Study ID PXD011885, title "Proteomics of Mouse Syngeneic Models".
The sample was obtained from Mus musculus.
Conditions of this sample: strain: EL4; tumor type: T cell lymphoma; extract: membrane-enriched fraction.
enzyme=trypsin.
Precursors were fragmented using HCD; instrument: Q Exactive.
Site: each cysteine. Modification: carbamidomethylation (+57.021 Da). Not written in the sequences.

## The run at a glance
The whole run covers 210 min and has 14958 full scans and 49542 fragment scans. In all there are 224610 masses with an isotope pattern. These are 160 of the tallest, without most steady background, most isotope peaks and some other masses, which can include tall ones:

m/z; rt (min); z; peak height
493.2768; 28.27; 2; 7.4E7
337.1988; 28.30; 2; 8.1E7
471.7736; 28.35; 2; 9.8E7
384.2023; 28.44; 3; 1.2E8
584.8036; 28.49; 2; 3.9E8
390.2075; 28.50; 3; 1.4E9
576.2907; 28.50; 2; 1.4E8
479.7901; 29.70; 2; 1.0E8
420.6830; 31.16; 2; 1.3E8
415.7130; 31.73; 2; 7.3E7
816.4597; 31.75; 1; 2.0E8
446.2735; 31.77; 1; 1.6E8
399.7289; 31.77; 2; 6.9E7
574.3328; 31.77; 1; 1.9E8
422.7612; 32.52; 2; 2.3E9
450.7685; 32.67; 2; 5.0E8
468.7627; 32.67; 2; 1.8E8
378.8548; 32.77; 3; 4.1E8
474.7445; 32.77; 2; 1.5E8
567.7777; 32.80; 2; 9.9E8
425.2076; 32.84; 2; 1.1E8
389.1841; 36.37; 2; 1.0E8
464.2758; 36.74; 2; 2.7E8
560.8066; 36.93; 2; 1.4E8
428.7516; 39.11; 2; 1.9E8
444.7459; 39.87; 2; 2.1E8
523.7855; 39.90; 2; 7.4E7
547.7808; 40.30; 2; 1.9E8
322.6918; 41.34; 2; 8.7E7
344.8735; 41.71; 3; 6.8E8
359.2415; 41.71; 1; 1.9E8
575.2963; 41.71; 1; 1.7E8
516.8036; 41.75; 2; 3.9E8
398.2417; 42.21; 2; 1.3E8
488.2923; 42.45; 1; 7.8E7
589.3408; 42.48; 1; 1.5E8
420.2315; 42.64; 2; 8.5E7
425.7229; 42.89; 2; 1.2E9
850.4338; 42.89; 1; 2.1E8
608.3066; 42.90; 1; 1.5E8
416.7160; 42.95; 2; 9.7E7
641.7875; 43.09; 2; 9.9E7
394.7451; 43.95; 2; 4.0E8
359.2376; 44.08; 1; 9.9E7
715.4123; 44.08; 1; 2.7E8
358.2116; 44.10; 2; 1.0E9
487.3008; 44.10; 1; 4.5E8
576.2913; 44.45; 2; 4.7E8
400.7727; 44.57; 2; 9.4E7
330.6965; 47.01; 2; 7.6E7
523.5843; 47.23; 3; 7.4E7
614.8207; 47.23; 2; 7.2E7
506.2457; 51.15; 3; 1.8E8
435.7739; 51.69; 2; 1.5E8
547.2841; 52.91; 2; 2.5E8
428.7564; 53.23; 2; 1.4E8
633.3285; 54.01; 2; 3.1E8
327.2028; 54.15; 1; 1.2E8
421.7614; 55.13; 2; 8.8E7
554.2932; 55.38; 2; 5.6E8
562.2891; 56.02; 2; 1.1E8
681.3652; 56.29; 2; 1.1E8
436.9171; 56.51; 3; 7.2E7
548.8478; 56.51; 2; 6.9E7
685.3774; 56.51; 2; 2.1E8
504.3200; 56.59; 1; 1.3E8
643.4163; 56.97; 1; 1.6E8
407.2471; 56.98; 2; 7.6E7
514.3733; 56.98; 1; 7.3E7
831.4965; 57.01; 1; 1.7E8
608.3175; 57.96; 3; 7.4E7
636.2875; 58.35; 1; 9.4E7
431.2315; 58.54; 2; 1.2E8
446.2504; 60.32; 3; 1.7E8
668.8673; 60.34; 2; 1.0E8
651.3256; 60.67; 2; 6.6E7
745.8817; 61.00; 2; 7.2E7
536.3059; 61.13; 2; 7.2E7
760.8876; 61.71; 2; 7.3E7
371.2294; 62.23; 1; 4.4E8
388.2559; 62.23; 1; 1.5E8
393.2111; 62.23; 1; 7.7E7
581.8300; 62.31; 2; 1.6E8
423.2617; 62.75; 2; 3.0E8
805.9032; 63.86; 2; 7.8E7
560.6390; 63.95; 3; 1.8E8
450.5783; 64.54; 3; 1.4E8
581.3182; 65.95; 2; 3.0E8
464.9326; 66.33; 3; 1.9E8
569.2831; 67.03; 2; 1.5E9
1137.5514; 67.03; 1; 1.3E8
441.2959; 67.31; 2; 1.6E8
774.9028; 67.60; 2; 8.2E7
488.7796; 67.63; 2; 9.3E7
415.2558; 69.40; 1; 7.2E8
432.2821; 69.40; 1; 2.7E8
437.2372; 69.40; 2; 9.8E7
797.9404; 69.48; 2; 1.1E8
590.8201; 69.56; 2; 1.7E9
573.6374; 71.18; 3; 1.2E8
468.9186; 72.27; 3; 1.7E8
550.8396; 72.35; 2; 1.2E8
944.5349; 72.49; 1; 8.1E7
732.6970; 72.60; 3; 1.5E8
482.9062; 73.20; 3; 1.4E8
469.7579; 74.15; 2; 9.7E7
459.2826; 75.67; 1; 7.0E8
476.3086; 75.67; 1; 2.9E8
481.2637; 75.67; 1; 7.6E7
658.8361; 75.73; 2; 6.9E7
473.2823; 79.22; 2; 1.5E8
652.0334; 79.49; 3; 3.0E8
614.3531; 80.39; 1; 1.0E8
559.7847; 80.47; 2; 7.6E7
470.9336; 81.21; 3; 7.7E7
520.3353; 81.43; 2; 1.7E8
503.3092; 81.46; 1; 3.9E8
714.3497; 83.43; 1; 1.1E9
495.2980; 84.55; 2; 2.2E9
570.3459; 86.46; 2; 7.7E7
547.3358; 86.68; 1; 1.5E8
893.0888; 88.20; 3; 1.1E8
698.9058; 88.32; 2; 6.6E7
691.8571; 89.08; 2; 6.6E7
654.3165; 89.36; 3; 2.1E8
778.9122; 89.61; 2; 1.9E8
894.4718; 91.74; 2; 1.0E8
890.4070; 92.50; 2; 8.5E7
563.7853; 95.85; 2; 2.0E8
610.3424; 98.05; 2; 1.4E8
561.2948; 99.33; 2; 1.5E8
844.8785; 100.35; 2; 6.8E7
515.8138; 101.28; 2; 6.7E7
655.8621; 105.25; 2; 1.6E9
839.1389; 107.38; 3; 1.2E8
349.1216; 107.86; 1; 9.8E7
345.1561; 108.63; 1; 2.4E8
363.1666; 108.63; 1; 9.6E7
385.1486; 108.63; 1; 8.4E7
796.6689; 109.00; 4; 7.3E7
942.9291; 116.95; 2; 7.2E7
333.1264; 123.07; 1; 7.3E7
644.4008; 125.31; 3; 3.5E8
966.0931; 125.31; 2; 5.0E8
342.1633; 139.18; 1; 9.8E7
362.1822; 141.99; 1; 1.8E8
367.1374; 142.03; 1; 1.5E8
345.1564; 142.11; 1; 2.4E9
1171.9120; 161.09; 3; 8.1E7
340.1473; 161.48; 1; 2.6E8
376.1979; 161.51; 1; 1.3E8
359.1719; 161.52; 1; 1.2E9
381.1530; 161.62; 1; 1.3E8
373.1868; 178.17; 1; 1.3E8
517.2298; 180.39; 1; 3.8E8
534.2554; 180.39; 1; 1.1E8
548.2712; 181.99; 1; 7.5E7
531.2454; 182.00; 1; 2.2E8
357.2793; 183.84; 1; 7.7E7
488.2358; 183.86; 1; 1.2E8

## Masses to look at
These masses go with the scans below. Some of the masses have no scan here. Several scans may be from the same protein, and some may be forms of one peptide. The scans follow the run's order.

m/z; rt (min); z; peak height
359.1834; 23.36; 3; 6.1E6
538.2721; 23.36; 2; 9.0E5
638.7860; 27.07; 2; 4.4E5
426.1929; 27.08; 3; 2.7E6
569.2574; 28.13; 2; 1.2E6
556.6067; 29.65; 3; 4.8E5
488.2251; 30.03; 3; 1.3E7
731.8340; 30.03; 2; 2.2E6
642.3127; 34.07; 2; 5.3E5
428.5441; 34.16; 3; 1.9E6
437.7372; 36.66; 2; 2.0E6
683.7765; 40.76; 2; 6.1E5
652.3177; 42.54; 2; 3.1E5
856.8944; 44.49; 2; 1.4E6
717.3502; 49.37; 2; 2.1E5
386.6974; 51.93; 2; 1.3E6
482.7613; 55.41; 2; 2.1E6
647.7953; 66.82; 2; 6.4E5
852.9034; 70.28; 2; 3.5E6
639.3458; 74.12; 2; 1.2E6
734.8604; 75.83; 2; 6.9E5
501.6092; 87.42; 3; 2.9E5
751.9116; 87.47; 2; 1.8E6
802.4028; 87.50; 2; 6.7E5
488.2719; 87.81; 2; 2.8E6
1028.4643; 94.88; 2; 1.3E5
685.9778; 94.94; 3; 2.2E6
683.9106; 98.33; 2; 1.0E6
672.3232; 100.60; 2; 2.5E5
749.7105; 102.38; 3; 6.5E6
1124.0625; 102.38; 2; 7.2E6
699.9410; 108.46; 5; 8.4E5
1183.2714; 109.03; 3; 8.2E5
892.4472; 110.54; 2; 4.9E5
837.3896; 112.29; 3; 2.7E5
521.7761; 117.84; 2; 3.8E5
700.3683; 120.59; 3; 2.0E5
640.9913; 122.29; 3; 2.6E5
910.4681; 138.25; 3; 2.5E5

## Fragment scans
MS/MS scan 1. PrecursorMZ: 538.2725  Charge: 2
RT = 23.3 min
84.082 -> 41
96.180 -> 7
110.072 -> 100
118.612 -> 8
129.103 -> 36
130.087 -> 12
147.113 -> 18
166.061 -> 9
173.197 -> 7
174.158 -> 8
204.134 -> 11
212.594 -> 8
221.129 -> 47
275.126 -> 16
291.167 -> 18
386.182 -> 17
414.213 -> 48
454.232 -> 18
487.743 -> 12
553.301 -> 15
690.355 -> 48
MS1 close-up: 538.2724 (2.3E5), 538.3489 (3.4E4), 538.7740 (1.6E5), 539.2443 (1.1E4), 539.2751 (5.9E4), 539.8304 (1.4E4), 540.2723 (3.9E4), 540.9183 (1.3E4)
Fragment ions: y1 147.11, y2 204.13, y3 291.17, y4 454.23, y5 553.30, y6 690.36, y7++ 414.21, y8++ 487.74, b3 386.18, y1-H2O 129.10, y1-NH3 130.09, a2 221.13, int. HH 275.13, K-NH3 immonium 84.08, H immonium 110.07
First choice: TFHHVYSGK
Certainty: high, 99%
Could also be: none close
Source protein: Nucleolar RNA helicase 2 (Ddx21, Q9JIK5)

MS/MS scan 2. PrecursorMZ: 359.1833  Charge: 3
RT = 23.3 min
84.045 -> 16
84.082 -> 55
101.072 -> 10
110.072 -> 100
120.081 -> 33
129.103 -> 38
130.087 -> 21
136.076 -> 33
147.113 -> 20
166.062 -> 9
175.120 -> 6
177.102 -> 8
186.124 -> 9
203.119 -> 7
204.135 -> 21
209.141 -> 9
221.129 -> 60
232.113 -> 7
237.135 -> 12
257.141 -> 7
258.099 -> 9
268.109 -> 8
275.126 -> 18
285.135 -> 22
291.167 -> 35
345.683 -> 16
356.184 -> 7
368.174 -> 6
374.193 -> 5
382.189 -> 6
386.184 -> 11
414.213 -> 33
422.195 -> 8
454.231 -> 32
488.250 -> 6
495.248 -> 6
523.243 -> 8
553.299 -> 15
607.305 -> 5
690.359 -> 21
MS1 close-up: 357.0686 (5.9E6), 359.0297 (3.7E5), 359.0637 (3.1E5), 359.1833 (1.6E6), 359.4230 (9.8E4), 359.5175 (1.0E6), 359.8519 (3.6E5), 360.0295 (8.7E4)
The same neutral mass as scan 1, in a different charge state and at about the same time. Shared peaks include scan 1's b3, y1, y2, y3, y4, y5, y6 and y7++.
Fragment ions: y1 147.11, y2 204.14, y3 291.17, y4 454.23, y5 553.30, y6 690.36, y6++ 345.68, y7++ 414.21, b3 386.18, b4 523.24, y1-H2O 129.10, y1-NH3 130.09, y2-H2O 186.12, b3-H2O 368.17, a2 221.13, a4 495.25, int. HV-CO 209.14, int. HV 237.14, int. FH-CO 257.14, int. HH 275.13, int. FH 285.14, int. HHV 374.19, int. FHH 422.20, K-NH3 immonium 84.08, H immonium 110.07, F immonium 120.08, Y immonium 136.08
First choice: TFHHVYSGK
Certainty: high, 99%
Could also be: none close
Source protein: Nucleolar RNA helicase 2 (Ddx21, Q9JIK5)

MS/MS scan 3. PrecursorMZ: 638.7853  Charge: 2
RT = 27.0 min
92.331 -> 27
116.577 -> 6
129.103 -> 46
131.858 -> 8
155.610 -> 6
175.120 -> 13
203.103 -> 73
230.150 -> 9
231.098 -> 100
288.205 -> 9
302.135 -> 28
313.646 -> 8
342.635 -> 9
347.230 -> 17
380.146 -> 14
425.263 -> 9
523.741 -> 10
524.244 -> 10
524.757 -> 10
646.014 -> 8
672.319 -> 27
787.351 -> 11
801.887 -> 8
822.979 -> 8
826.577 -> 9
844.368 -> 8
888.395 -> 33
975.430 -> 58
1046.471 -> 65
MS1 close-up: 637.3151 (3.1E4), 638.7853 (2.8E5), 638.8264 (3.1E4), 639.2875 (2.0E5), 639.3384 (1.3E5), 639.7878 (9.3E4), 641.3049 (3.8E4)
Fragment ions: y1 175.12, y2 288.21, y3 425.26, y5 672.32, y6 787.35, y7 888.40, y8 975.43, y9 1046.47, y9++ 523.74, b2 231.10, b3 302.14, a2 203.10, y9++ iso1 524.24
First choice: TEASTDSCHLR
Certainty: high, 99%
Could also be: none close
Source protein: CD48 antigen (Cd48, P18181)

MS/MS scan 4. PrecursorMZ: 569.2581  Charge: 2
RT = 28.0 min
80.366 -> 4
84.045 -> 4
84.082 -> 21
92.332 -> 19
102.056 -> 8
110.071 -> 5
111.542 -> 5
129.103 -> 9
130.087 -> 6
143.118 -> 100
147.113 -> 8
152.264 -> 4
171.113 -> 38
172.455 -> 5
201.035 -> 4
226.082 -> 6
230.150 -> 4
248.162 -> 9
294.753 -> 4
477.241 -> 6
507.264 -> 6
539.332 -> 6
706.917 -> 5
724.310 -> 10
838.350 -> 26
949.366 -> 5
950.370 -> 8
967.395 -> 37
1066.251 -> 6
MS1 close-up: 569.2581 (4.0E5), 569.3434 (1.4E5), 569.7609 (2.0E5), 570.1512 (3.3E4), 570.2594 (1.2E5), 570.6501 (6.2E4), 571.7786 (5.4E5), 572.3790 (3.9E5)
Fragment ions: y1 147.11, y2 248.16, y4 507.26, y6 724.31, y7 838.35, y8 967.40, b2 171.11, y1-H2O 129.10, y1-NH3 130.09, y2-H2O 230.15, y8-NH3 950.37, a2 143.12, E-H2O immonium 84.05, K-NH3 immonium 84.08, E immonium 102.06
First choice: AVENGCCVTK
Certainty: high, 99%
Could also be: none close
Source protein: DNA (cytosine-5)-methyltransferase 3A (Dnmt3a, O88508)

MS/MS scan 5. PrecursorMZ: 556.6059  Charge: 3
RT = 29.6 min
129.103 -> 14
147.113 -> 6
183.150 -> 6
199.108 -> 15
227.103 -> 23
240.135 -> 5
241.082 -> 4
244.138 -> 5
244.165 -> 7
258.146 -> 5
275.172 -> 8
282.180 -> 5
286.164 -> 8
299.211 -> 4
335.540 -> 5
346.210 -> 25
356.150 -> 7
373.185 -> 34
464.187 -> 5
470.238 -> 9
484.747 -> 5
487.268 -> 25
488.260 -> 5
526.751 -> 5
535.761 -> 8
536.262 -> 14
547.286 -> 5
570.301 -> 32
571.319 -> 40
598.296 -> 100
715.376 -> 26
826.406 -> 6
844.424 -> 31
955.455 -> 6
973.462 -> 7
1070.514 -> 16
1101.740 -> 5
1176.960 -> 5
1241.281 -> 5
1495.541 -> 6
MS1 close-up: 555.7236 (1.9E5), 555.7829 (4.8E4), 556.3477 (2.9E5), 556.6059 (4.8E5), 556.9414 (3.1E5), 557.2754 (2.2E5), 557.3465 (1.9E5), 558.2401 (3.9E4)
Fragment ions: y1 147.11, y2 275.17, y6 571.32, y6++ 286.16, y8 715.38, y9 844.42, y10 973.46, y11 1070.51, y11++ 535.76, b2 244.14, b3 373.19, b4 470.24, b5 598.30, y1-H2O 129.10, y2-NH3 258.15, y9-H2O 826.41, y10-H2O 955.46, y11-H2O++ 526.75, a5 570.30, int. EP-CO 199.11, int. EP 227.10, int. PAA 240.14
First choice: RSEPQPEEGSPAAGQK
Certainty: high, 99%
Could also be: none close
Source protein: DNA (cytosine-5)-methyltransferase 3A (Dnmt3a, O88508)

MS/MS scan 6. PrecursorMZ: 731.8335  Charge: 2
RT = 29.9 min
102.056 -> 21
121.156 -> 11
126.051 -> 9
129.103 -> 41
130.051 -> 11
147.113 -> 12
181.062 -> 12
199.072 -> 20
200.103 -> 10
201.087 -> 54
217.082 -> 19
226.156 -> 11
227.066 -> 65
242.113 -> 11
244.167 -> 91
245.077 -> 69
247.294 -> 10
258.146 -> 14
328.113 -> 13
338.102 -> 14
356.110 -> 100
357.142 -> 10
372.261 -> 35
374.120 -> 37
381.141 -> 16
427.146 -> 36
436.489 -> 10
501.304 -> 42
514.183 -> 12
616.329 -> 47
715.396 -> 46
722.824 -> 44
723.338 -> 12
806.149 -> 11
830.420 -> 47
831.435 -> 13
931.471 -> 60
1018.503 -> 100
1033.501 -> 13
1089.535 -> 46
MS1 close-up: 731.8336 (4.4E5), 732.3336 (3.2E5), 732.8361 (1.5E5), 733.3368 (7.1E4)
Fragment ions: y1 147.11, y2 244.17, y3 372.26, y4 501.30, y5 616.33, y6 715.40, y7 830.42, y8 931.47, y9 1018.50, y10 1089.54, b2 245.08, b3 374.12, y1-H2O 129.10, y2-H2O 226.16, b2-H2O 227.07, b3-H2O 356.11, b4-H2O 427.15, b5-H2O 514.18, a1 102.06, a2 217.08, prec-H2O++ 722.82, int. EA 201.09, int. EK 258.15
First choice: EDEASTDVDEKPK
Certainty: high, 99%
Could also be: none close
Source protein: Monocarboxylate transporter 1 (Slc16a1, P53986)

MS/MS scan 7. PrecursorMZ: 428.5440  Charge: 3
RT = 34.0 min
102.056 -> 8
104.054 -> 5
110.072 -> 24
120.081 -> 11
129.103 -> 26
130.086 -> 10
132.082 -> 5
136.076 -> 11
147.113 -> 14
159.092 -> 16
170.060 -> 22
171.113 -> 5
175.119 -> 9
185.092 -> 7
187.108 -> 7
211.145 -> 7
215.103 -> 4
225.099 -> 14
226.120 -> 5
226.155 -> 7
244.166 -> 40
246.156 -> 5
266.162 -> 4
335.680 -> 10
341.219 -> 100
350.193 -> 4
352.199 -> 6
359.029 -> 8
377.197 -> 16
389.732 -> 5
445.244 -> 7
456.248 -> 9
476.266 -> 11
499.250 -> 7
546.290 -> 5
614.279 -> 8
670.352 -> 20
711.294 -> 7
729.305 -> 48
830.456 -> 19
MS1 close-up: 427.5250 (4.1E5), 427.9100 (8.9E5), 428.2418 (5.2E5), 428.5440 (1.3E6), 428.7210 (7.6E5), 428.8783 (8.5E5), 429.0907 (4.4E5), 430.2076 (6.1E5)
Fragment ions: y1 147.11, y2 244.17, y3 341.22, y3++ 171.11, y4 456.25, b5 499.25, b6 614.28, b7 729.31, y1-H2O 129.10, y1-NH3 130.09, y2-H2O 226.16, b4-H2O 352.20, b7-H2O 711.29, int. PS 185.09, int. DV-CO 187.11, int. DV 215.10, E immonium 102.06
First choice: KGPSEDDVDPPK
Certainty: high, 99%
Could also be: none close
Source protein: Nucleolar RNA helicase 2 (Ddx21, Q9JIK5)

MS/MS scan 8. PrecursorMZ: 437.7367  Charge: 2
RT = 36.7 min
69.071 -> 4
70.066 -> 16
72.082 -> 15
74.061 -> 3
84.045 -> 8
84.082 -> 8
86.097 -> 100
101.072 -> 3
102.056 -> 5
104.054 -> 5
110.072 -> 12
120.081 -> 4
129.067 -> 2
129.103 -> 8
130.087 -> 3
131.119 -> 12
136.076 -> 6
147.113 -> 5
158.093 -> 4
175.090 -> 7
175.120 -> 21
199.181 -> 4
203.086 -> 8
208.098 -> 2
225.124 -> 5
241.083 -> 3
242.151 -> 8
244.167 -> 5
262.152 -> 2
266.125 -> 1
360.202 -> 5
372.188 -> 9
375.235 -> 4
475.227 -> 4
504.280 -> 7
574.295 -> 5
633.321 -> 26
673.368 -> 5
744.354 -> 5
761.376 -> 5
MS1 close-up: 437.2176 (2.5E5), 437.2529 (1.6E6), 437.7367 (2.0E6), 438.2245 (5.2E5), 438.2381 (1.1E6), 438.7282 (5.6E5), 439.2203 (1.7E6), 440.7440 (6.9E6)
Fragment ions: y1 175.12, y3 375.24, y4 504.28, y5 633.32, y6 761.38, b2 242.15, y1-NH3 158.09, y6-NH3 744.35, y6-H2O++ 372.19, b2-NH3 225.12, E-H2O immonium 84.05, L/I immonium 86.10, Q immonium 101.07, E immonium 102.06
First choice: IQEESLR
Certainty: medium, 75%
Could also be: LQELESR (very low, 10%); another sequence or form (very low, 15%)
The fragments do not clearly separate these candidates.

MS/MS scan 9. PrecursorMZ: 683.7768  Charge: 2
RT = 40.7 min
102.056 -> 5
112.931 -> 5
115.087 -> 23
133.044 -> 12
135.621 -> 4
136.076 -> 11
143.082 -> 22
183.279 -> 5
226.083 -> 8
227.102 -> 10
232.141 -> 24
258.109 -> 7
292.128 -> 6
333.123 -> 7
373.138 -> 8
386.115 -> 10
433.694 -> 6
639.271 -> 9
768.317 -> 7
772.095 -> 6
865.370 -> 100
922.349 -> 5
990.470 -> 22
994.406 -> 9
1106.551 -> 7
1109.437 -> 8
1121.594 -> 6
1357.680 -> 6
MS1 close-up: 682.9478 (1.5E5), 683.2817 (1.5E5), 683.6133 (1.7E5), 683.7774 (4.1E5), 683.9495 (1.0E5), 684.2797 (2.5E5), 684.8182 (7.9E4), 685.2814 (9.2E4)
Fragment ions: y2 232.14, y5 639.27, y6 768.32, y7 865.37, y8 994.41, y9 1109.44, b2 143.08, b3 258.11, b4 373.14, a2 115.09, int. EP 227.10, E immonium 102.06, Y immonium 136.08
First choice: AADDEPEYEDGR
Certainty: high, 99%
Could also be: none close
Source protein: DNA (cytosine-5)-methyltransferase 3A (Dnmt3a, O88508)

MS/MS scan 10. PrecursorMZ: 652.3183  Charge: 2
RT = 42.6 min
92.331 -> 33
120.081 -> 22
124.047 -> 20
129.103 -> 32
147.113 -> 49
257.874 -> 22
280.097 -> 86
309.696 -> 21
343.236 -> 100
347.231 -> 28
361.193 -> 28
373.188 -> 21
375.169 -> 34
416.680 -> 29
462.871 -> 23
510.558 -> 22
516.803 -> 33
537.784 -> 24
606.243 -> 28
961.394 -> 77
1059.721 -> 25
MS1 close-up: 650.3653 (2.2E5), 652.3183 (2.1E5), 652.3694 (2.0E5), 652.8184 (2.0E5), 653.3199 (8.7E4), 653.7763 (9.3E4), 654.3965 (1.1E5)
Fragment ions: no assignments
First choice: no reliable match

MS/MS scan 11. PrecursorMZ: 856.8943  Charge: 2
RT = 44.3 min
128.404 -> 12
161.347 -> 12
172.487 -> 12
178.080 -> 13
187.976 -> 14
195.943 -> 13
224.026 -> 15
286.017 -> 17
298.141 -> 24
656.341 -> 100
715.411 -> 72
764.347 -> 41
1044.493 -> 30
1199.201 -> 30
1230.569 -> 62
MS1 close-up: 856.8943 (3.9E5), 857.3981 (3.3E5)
Fragment ions: y6 656.34, y10 1044.49, y12 1230.57, y15++ 764.35, int. PAE 298.14
First choice: GGAPAEGEGTETPPEASR
Certainty: low, 60%
Could also be: another sequence or form (low, 40%)
Source protein: DNA (cytosine-5)-methyltransferase 3A (Dnmt3a, O88508), if the peptide is right

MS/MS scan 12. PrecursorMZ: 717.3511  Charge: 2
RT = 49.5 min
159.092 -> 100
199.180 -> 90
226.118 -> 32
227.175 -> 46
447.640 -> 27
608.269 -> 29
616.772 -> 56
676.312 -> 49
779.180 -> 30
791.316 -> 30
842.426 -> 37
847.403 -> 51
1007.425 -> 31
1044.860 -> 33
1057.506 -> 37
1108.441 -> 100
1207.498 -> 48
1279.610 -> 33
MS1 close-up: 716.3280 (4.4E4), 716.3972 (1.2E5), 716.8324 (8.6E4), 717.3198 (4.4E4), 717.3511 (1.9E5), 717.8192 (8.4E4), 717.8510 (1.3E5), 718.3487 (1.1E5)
Fragment ions: y6 676.31, y7 791.32, y10 1108.44, y11 1207.50, b2 227.18, a2 199.18
First choice: LLVSTEDGNENSR
Certainty: fairly high, 90%
Could also be: none close
Source protein: 3'-5' exoribonuclease HELZ2 (Helz2, E9QAM5)

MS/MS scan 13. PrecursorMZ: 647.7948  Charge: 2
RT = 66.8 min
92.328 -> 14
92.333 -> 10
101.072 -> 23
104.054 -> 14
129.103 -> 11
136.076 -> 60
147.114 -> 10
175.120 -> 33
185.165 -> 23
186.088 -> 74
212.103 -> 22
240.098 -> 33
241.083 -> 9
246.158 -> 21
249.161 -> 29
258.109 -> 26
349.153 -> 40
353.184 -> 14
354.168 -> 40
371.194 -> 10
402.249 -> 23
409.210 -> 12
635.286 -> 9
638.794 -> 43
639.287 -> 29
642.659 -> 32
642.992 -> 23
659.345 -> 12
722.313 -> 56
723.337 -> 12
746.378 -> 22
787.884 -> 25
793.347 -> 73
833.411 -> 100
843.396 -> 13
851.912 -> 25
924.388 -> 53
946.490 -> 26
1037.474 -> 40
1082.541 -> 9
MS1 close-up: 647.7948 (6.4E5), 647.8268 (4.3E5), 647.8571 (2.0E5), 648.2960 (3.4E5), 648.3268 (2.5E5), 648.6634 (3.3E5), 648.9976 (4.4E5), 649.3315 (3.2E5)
Fragment ions: y1 175.12, y2 246.16, y5 635.29, y6 722.31, y7 793.35, y8 924.39, y9 1037.47, b2 258.11, b3 371.19, b2-H2O 240.10, b2-NH3 241.08, b3-H2O 353.18, b3-NH3 354.17, a1 101.07, prec-H2O++ 638.79, prec-NH3++ 639.29, M immonium 104.05
First choice: QELMASMEEAR
Certainty: high, 99%
Could also be: none close
Source protein: Plectin (Plec, Q9QXS1)

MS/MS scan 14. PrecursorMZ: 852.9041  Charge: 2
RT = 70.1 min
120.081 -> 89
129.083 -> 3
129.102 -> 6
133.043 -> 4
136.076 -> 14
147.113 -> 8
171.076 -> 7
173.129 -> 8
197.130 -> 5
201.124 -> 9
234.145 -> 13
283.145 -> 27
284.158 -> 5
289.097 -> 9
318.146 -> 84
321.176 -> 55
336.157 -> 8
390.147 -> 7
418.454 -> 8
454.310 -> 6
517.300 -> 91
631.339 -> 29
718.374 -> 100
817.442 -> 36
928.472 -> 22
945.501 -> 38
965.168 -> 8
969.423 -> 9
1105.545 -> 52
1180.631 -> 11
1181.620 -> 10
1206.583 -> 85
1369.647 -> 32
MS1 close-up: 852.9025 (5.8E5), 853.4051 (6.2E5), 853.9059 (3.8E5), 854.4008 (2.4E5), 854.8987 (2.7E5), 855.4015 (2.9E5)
Fragment ions: y1 147.11, y2 234.15, y3 321.18, y5 517.30, y6 631.34, y7 718.37, y8 817.44, y9 945.50, y10 1105.55, y11 1206.58, y12 1369.65, b3 336.16, y1-H2O 129.10, y9-NH3 928.47, b2-H2O 171.08, b3-H2O 318.15, b8-H2O 969.42, int. PV 197.13, int. PVS 284.16, int. CQ 289.10, int. TCQ 390.15, F immonium 120.08, C(cam) immonium 133.04, Y immonium 136.08
First choice: STFYTCQVSNPVSSK
Certainty: high, 99%
Could also be: none close
Source protein: CD48 antigen (Cd48, P18181)

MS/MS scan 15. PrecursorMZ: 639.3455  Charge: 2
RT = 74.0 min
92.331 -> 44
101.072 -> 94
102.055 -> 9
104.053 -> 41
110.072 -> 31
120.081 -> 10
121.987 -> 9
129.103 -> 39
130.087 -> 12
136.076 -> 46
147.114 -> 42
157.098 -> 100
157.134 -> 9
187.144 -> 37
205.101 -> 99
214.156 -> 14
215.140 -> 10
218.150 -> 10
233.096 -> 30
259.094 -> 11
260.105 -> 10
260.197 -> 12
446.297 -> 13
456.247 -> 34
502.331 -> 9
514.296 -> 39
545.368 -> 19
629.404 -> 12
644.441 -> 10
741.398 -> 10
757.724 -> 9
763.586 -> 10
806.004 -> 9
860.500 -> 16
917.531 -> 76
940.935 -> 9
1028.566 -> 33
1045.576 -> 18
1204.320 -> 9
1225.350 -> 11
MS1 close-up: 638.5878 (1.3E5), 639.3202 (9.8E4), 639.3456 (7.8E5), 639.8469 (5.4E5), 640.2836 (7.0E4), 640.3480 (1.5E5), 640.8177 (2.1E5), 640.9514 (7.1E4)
Fragment ions: y1 147.11, y2 260.20, y4 446.30, y5 545.37, y6 644.44, y8 860.50, y9 917.53, y10 1045.58, b2 233.10, y1-H2O 129.10, y1-NH3 130.09, y10-NH3 1028.57, y10-H2O++ 514.30, a2 205.10, int. MQ 260.11, Q immonium 101.07, E immonium 102.06, M immonium 104.05
First choice: TMQGSEVVSVLK
Certainty: high, 99%
Could also be: none close
Source protein: Programmed cell death 6-interacting protein (Pdcd6ip, Q9WU78)

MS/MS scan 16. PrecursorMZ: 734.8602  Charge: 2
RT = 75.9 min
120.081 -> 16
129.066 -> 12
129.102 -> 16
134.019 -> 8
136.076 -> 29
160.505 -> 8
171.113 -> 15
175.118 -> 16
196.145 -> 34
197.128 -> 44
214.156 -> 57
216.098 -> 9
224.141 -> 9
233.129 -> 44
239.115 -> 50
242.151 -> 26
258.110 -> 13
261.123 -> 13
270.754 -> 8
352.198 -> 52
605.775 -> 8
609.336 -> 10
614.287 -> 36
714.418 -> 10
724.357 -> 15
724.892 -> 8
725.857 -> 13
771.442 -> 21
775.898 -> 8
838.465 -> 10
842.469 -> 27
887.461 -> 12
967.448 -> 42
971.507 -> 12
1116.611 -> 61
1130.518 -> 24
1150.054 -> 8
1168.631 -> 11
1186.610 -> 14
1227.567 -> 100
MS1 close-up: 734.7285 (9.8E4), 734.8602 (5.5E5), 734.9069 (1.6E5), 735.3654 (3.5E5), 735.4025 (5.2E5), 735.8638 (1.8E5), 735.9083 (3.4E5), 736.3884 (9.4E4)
Fragment ions: y1 175.12, y5 609.34, y6 724.36, y8 967.45, y9 1130.52, y10 1227.57, y10++ 614.29, b2 242.15, y10-NH3++ 605.78, b2-H2O 224.14, a2 214.16, prec-H2O++ 725.86, int. PY-CO 233.13, int. PY 261.12, Y immonium 136.08
First choice: QLPYNEDSYLAR
Certainty: high, 99%
Could also be: none close
Source protein: Fatty acid desaturase 6 (Fads6, Q80UG1)
Looks chimeric with: VALSQEAGPETVLR [z=2] - b2 171.11, y6 714.42, y7 771.44, y8 842.47, y11 1186.61

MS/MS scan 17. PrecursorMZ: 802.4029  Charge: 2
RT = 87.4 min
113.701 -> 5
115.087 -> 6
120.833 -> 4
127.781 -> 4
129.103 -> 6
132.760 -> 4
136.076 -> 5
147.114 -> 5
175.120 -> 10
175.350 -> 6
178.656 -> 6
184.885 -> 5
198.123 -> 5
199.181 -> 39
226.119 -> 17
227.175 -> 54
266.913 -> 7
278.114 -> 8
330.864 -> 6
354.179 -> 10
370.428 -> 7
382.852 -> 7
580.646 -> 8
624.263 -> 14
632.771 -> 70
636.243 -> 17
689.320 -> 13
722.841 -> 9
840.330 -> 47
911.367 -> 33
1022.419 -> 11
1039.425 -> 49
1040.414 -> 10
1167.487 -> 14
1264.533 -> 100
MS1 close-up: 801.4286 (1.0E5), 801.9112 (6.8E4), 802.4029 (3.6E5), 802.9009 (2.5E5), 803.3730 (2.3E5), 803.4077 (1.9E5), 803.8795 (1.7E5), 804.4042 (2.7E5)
Fragment ions: y1 175.12, y5 636.24, y7 840.33, y8 911.37, y9 1039.43, y10 1167.49, y11 1264.53, y11++ 632.77, y12++ 689.32, b2 227.18, y11-NH3++ 624.26, a2 199.18, int. PQ-CO 198.12, int. PQ 226.12, int. PQQ 354.18
First choice: LLLPQQAGFGECDR
Certainty: high, 99%
Could also be: none close
Source protein: Endonuclease domain-containing 1 protein (Endod1, Q8C522)

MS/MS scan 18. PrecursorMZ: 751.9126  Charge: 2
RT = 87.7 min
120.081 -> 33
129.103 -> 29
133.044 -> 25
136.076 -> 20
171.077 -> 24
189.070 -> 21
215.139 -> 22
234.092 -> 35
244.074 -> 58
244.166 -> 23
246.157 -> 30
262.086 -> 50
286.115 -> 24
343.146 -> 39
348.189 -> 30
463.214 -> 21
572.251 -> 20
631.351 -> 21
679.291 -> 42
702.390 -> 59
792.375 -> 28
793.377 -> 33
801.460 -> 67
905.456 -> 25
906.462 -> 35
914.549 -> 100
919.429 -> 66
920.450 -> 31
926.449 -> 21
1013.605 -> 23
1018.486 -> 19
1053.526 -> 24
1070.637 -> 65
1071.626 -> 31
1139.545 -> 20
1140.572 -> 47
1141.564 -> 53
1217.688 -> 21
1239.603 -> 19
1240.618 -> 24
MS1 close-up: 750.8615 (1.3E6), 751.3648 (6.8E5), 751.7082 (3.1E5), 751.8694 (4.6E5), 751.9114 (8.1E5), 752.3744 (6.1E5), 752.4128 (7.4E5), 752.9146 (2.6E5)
Fragment ions: y2 246.16, y6 631.35, y7 702.39, y8 801.46, y9 914.55, y10 1013.61, y11 1070.64, y12 1217.69, b3 286.12, b6-NH3 572.25, b13-NH3 1240.62, F immonium 120.08
First choice: NGNFGVLVATNVAAR
Certainty: high, 99%
Could also be: none close
Source protein: Nucleolar RNA helicase 2 (Ddx21, Q9JIK5)
Looks chimeric with: CTVSFLLSEDGSGK [z=2] - b2 262.09, y4 348.19, y5 463.21, y7 679.29, y8 792.38, y9 905.46

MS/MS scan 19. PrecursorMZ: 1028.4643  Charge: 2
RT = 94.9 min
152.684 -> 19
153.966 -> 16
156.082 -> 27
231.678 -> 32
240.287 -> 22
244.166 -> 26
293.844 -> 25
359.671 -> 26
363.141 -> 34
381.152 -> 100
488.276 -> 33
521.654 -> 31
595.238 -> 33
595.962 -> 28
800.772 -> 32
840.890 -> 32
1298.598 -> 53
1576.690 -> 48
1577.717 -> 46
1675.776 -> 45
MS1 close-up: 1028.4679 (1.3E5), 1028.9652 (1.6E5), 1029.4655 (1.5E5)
Fragment ions: y2 244.17, y11 1298.60, y13 1576.69, y14 1675.78, b3 381.15, b5 595.24, b3-H2O 363.14
First choice: DQHVDYTWYESSGPFPK
Certainty: fairly high, 90%
Could also be: none close
Source protein: CD48 antigen (Cd48, P18181)

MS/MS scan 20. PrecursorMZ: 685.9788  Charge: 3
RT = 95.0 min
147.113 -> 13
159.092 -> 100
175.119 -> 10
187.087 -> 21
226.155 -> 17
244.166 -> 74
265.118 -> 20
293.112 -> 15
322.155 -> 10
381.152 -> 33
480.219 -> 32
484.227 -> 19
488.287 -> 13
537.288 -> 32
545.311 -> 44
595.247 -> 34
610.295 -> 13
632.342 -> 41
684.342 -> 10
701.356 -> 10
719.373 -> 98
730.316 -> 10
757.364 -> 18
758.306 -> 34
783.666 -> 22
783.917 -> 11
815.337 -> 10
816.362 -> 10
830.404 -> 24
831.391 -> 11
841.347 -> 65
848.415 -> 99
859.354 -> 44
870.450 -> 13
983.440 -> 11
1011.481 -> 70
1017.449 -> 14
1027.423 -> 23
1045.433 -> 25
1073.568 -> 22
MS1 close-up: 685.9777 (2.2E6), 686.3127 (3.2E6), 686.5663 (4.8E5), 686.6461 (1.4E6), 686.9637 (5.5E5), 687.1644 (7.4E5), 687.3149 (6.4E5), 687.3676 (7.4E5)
Same neutral mass as scan 19, in a different charge state and at about the same time. Shared peaks include that scan's b3, b5 and y2.
Fragment ions: y1 147.11, y2 244.17, y4 488.29, y5 545.31, y6 632.34, y7 719.37, y8 848.42, y9 1011.48, b3 381.15, b4 480.22, b5 595.25, b6 758.31, b7 859.35, b8 1045.43, y2-H2O 226.16, y7-H2O 701.36, y8-H2O 830.40, y8-NH3 831.39, b7-H2O 841.35, b8-H2O 1027.42, a6 730.32, a8 1017.45, int. YT 265.12, int. YE 293.11, W immonium 159.09
First choice: DQHVDYTWYESSGPFPK
Certainty: high, 99%
Could also be: none close
Source protein: CD48 antigen (Cd48, P18181)

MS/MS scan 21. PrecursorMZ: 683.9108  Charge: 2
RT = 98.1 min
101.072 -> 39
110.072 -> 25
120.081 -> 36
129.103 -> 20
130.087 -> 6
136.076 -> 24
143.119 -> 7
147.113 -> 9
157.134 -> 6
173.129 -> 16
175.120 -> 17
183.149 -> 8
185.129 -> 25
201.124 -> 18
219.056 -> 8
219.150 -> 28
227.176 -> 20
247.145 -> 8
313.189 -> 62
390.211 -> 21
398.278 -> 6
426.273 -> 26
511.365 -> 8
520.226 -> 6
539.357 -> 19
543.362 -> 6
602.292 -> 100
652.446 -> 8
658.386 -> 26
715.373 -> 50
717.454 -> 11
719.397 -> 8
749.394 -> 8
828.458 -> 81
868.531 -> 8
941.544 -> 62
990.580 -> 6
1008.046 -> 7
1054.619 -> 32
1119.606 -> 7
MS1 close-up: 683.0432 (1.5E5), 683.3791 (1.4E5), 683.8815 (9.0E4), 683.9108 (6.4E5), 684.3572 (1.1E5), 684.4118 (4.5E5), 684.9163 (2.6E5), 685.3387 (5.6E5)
Fragment ions: y1 175.12, y3 390.21, y5 602.29, y6 715.37, y7 828.46, y8 941.54, b2 185.13, b3 313.19, b4 426.27, b5 539.36, b6 652.45, a2 157.13, a4 398.28, a5 511.37, int. LL 227.18, Q immonium 101.07
First choice: IAQLLLLPDNTR
Certainty: high, 99%
Could also be: none close
Source protein: a variant or close relative of human endogenous retrovirus K endopeptidase (gag, Q61213)

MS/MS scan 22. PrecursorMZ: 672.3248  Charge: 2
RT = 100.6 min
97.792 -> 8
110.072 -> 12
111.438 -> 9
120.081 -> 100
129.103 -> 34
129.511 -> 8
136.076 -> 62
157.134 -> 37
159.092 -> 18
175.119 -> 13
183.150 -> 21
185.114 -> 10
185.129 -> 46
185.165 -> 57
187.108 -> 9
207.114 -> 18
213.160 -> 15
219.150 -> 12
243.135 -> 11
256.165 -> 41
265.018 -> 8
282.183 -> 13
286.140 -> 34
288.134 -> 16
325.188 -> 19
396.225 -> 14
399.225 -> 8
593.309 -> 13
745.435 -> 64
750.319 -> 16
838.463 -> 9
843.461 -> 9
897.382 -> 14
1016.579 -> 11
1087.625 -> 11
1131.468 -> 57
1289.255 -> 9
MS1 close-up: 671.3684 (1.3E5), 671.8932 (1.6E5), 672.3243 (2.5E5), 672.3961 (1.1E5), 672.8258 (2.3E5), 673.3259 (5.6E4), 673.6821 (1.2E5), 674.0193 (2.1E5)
Fragment ions: y1 175.12, y6 750.32, y7 897.38, y9 1131.47, b2 213.16, b3-H2O 282.18, a2 185.17, F immonium 120.08
First choice: VLSFFEADMER
Certainty: medium, 65%
Could also be: another sequence or form (very low, 35%)
Source protein: KIF-binding protein (Kifbp, Q6ZPU9), if the peptide is right

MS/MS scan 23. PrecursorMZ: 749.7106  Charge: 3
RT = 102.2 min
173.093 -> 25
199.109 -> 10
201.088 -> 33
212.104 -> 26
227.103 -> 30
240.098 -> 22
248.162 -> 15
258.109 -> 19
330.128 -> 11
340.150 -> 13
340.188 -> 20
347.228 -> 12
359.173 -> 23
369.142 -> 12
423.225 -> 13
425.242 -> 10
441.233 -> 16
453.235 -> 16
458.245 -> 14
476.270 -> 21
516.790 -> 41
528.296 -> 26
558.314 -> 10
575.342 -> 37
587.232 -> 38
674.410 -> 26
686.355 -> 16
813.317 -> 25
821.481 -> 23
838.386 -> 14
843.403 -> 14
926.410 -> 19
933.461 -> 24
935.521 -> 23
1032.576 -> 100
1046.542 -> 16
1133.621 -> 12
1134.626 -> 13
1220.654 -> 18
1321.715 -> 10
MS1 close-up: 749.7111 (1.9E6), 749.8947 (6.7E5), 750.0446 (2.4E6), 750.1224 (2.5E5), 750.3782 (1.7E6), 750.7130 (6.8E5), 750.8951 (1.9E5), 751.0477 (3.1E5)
Fragment ions: y2 248.16, y3 347.23, y4 476.27, y5 575.34, y6 674.41, y7 821.48, y8 935.52, y9 1032.58, y9++ 516.79, y10 1133.62, y11 1220.65, y12 1321.72, b2 201.09, b3 330.13, b5 587.23, b7 813.32, b8 926.41, y5-NH3 558.31, a2 173.09, int. TP 199.11, int. PN 212.10, int. EP 227.10, int. EQ-H2O 240.10, int. EQ 258.11, int. PEL 340.19, int. PNF 359.17, int. PELT 441.23, int. PNFVVE 686.36, y10 iso1 1134.63
First choice: AEEQEPELTSTPNFVVEVTK
Certainty: high, 99%
Could also be: none close
Source protein: a variant or close relative of Complement component 1 Q subcomponent-binding protein, mitochondrial (C1qbp, O35658)

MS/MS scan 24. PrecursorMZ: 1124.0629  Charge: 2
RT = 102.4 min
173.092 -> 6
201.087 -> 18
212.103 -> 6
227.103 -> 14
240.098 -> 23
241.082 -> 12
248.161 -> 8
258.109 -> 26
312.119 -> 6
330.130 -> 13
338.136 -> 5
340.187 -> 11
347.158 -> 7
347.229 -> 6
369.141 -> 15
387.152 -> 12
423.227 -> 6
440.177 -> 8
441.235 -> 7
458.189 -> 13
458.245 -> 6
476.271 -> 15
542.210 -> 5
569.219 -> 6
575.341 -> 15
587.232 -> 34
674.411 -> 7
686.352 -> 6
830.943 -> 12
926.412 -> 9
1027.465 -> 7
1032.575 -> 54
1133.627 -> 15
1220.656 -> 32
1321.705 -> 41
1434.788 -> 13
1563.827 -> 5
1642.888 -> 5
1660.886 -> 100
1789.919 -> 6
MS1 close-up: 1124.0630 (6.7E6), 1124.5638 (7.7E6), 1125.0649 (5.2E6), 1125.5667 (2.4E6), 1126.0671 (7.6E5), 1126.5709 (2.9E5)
Same neutral mass as scan 23, at another charge and at about the same time. Recurring here: scan 23's y3, y4, y5, y6, y9, y10, y11 and y12.
Fragment ions: y2 248.16, y3 347.23, y4 476.27, y5 575.34, y6 674.41, y9 1032.58, y10 1133.63, y11 1220.66, y12 1321.71, y13 1434.79, y14 1563.83, y15 1660.89, y15++ 830.94, y16 1789.92, b2 201.09, b3 330.13, b4 458.19, b5 587.23, b8 926.41, b9 1027.47, b3-H2O 312.12, b4-H2O 440.18, b5-H2O 569.22, a2 173.09, int. PN 212.10, int. EP 227.10, int. EQ-H2O 240.10, int. EQ 258.11, int. PEL 340.19, int. EEQ-H2O 369.14, int. EEQ 387.15, int. PELT 441.24, int. PNFVVE 686.35
First choice: AEEQEPELTSTPNFVVEVTK
Certainty: high, 99%
Could also be: none close
Source protein: a variant or close relative of Complement component 1 Q subcomponent-binding protein, mitochondrial (C1qbp, O35658)

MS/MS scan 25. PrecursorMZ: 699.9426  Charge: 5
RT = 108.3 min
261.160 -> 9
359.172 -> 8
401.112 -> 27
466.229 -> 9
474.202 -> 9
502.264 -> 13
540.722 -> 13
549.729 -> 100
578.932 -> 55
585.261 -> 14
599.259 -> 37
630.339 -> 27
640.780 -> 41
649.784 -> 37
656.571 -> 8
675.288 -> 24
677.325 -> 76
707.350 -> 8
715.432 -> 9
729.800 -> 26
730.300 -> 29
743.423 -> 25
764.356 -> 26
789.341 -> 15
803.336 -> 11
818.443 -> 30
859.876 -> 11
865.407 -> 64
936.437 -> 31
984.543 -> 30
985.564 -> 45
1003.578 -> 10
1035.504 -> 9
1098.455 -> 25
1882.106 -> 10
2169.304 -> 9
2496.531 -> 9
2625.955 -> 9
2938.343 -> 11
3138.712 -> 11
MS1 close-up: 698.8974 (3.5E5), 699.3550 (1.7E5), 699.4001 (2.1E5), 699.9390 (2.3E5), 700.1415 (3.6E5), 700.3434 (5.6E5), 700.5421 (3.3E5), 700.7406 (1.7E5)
Fragment ions: y4 466.23, y6 677.33, y7 764.36, y8 865.41, y9 936.44, y10 1035.50, b9 1098.46, b9++ 549.73, b10++ 599.26, b11++ 649.78, b12++ 729.80, b13++ 803.34, b14++ 859.88, y14-NH3++ 707.35, b9-H2O++ 540.72, b11-H2O++ 640.78, int. FL 261.16, int. PNF 359.17, int. PNFD 474.20, int. PHPGLQ 630.34, b12++ iso1 730.30
First choice: NHIHSCFSDVTCFLLPHPGLQVATSPNFDGK
Certainty: fairly high, 90%
Could also be: none close
Source protein: Atlastin-3 (Atl3, Q91YH5)

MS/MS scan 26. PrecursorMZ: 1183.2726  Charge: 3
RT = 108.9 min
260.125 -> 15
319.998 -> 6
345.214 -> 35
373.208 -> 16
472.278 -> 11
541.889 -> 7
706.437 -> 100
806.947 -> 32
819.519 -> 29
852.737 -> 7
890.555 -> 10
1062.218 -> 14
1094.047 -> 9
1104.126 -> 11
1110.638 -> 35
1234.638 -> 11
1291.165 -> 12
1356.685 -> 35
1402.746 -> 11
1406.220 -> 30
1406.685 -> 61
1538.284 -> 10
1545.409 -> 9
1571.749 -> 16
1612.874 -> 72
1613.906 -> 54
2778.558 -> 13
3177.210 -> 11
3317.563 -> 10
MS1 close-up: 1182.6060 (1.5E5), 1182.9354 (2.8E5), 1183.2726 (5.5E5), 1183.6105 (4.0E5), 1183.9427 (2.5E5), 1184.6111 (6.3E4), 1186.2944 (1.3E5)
Fragment ions: no assignments
First choice: unidentified

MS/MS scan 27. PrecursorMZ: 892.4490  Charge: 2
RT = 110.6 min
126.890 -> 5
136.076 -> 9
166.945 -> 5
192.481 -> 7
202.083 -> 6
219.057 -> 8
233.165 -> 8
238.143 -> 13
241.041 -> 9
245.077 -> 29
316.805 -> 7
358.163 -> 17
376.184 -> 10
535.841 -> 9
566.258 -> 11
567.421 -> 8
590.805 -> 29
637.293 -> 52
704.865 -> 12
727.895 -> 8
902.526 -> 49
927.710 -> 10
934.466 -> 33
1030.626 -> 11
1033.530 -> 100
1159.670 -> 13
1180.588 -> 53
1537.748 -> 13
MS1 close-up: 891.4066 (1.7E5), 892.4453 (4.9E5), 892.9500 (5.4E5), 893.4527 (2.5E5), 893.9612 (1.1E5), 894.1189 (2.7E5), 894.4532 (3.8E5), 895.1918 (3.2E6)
Fragment ions: b5 566.26, b6 637.29, b9 934.47, b10 1033.53, b11 1180.59, b11++ 590.81, b13++ 704.87, b14 1537.75, y3-H2O 358.16, int. DE 245.08, int. FID 376.18
First choice: VAEEHAPSIVFIDEID
Certainty: fairly high, 90%
Could also be: none close
Source protein: 26S proteasome regulatory subunit 4 (Psmc1, P62192)

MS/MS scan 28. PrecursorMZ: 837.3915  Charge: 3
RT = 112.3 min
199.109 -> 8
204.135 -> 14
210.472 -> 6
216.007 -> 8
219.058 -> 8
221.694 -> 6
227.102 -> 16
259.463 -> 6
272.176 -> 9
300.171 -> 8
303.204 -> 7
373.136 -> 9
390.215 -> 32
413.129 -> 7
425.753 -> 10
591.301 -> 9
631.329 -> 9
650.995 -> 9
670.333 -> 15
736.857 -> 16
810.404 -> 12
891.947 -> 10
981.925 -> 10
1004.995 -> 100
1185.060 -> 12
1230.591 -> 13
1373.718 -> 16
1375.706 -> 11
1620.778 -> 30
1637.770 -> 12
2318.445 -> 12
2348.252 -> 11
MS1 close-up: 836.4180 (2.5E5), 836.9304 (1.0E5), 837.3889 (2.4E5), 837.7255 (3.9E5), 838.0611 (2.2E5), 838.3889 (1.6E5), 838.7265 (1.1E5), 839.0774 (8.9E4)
Fragment ions: y2 204.14, y3 390.22, y16++ 891.95, y18++ 1005.00, b4 373.14
First choice: AADDEPEYEDGRGFGIGELVWGK
Certainty: fairly high, 90%
Could also be: none close
Source protein: DNA (cytosine-5)-methyltransferase 3A (Dnmt3a, O88508)

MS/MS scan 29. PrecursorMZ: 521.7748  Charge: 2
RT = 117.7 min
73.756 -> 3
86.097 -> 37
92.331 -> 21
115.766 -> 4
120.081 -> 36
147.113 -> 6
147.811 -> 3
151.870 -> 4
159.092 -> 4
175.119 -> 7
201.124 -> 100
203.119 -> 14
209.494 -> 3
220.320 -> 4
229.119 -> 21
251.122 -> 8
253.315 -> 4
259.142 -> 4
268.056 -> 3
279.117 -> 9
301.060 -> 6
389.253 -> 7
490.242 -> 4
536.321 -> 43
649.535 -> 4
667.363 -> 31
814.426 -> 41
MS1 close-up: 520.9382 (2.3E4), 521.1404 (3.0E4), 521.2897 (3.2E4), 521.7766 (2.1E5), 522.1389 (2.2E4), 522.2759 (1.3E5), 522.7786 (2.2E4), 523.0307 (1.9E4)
Fragment ions: y1 175.12, y3 389.25, y4 536.32, y5 667.36, y6 814.43, b2 229.12, y2-NH3 259.14, a2 201.12, int. FM-CO 251.12, int. FM 279.12, L/I immonium 86.10, F immonium 120.08
First choice: DIFMFITR
Certainty: high, 99%
Could also be: none close
Source protein: Sister chromatid cohesion protein PDS5 homolog B (Pds5b, Q4VA53)

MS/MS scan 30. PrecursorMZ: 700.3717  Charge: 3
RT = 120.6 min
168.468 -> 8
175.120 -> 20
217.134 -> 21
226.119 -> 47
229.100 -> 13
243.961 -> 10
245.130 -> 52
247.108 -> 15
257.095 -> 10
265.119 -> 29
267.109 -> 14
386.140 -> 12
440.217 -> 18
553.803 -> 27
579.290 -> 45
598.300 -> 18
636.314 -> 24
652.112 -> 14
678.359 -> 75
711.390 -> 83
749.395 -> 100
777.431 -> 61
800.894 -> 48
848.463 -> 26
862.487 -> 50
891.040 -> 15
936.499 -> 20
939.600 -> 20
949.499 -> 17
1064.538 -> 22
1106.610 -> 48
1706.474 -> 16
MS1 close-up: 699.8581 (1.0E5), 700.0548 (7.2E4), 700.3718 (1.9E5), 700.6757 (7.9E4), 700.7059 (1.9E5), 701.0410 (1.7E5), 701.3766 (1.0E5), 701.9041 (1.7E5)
Fragment ions: y1 175.12, y5 579.29, y6 678.36, y7 777.43, y8 848.46, y10 1064.54, b2 267.11, b4++ 226.12, b5 598.30, b6 711.39, b8 936.50, int. PQVD 440.22
First choice: EHLAFLPQVDTAVVAEFGR
Certainty: high, 99%
Could also be: none close
Source protein: COMM domain-containing protein 2 (Commd2, Q8BXC6)

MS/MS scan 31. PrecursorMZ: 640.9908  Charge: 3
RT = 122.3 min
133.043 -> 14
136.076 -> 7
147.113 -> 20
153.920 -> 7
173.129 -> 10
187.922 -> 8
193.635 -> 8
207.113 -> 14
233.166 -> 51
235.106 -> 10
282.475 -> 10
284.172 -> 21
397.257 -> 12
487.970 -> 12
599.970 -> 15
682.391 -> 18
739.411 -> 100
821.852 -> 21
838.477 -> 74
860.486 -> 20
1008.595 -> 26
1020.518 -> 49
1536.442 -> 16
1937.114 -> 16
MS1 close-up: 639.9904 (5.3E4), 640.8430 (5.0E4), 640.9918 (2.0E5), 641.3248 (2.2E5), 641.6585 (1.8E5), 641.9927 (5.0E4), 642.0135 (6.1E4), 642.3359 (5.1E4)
Fragment ions: y1 147.11, y2 284.17, y3 397.26, y6 682.39, y7 739.41, y8 838.48, a2 173.13, int. SF-CO 207.11, int. SF 235.11, C(cam) immonium 133.04
First choice: ISFEEFCAVVGGLDIHK
Certainty: fairly high, 90%
Could also be: none close
Source protein: Calcineurin subunit B type 1 (Ppp3r1, Q63810)

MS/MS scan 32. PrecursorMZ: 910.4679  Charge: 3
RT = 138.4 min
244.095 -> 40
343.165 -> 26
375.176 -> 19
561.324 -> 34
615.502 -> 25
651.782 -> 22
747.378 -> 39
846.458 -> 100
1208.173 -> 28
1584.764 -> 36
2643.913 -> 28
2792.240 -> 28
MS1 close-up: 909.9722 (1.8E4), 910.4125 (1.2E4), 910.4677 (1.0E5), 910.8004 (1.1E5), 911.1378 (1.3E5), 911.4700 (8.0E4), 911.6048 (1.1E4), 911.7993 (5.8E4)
Fragment ions: y5 561.32, y8 846.46, b2 244.10, b3 343.17, b14 1584.76
First choice: ENVIYLANHQSTVDWIVADMLAAR
Certainty: fairly high, 90%
Could also be: none close
Source protein: 1-acyl-sn-glycerol-3-phosphate acyltransferase epsilon (Agpat5, Q9D1E8)

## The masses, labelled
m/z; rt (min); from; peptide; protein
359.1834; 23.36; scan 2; TFHHVYSGK; Ddx21
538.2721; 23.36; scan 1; TFHHVYSGK; Ddx21
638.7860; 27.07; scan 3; TEASTDSCHLR; Cd48
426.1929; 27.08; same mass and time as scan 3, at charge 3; TEASTDSCHLR; Cd48
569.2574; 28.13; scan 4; AVENGCCVTK; Dnmt3a
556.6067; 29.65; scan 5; RSEPQPEEGSPAAGQK; Dnmt3a
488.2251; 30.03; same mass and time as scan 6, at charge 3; EDEASTDVDEKPK; Slc16a1
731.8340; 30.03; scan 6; EDEASTDVDEKPK; Slc16a1
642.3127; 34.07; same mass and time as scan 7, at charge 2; KGPSEDDVDPPK; Ddx21
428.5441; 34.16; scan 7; KGPSEDDVDPPK; Ddx21
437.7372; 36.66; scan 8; IQEESLR (uncertain); -
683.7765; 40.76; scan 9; AADDEPEYEDGR; Dnmt3a
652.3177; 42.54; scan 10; unknown; -
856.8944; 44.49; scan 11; GGAPAEGEGTETPPEASR (uncertain); Dnmt3a, if the peptide is right
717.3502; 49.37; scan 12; LLVSTEDGNENSR; Helz2
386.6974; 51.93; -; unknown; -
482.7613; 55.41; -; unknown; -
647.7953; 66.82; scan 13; QELMASMEEAR; Plec
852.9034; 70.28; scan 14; STFYTCQVSNPVSSK; Cd48
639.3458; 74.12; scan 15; TMQGSEVVSVLK; Pdcd6ip
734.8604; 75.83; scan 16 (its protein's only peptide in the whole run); QLPYNEDSYLAR; Fads6 (rests on one peptide)
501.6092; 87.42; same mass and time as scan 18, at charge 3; NGNFGVLVATNVAAR; Ddx21
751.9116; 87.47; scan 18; NGNFGVLVATNVAAR; Ddx21
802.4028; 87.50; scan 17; LLLPQQAGFGECDR; Endod1
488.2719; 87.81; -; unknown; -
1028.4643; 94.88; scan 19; DQHVDYTWYESSGPFPK; Cd48
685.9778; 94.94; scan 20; DQHVDYTWYESSGPFPK; Cd48
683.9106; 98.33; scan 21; IAQLLLLPDNTR; a variant or close relative of gag
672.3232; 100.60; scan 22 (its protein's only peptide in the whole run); VLSFFEADMER (uncertain); Kifbp, if the peptide is right (rests on one peptide)
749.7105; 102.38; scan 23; AEEQEPELTSTPNFVVEVTK; a variant or close relative of C1qbp
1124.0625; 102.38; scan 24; AEEQEPELTSTPNFVVEVTK; a variant or close relative of C1qbp
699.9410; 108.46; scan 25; NHIHSCFSDVTCFLLPHPGLQVATSPNFDGK; Atl3
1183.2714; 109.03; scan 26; unknown; -
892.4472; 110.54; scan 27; VAEEHAPSIVFIDEID; Psmc1
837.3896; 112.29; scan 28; AADDEPEYEDGRGFGIGELVWGK; Dnmt3a
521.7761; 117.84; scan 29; DIFMFITR; Pds5b
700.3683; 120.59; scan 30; EHLAFLPQVDTAVVAEFGR; Commd2
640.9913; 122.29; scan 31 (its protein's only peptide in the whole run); ISFEEFCAVVGGLDIHK; Ppp3r1 (rests on one peptide)
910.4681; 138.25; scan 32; ENVIYLANHQSTVDWIVADMLAAR; Agpat5

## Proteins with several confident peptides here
- Scans 1, 2, 7 and 18: 3 peptides of Nucleolar RNA helicase 2 (Ddx21, Q9JIK5). These scans cover residues 61-72, 288-296 and 557-571 of its 851 residues.
- Scans 3, 14, 19 and 20: 3 peptides of CD48 antigen (Cd48, P18181). These scans cover residues 138-148, 155-171 and 188-202 of its 240 residues.
- Scans 4, 5, 9 and 28: 4 peptides of DNA (cytosine-5)-methyltransferase 3A (Dnmt3a, O88508). These scans cover residues 93-108, 127-136 and 273-295 of its 908 residues. Scan 11 may belong here too.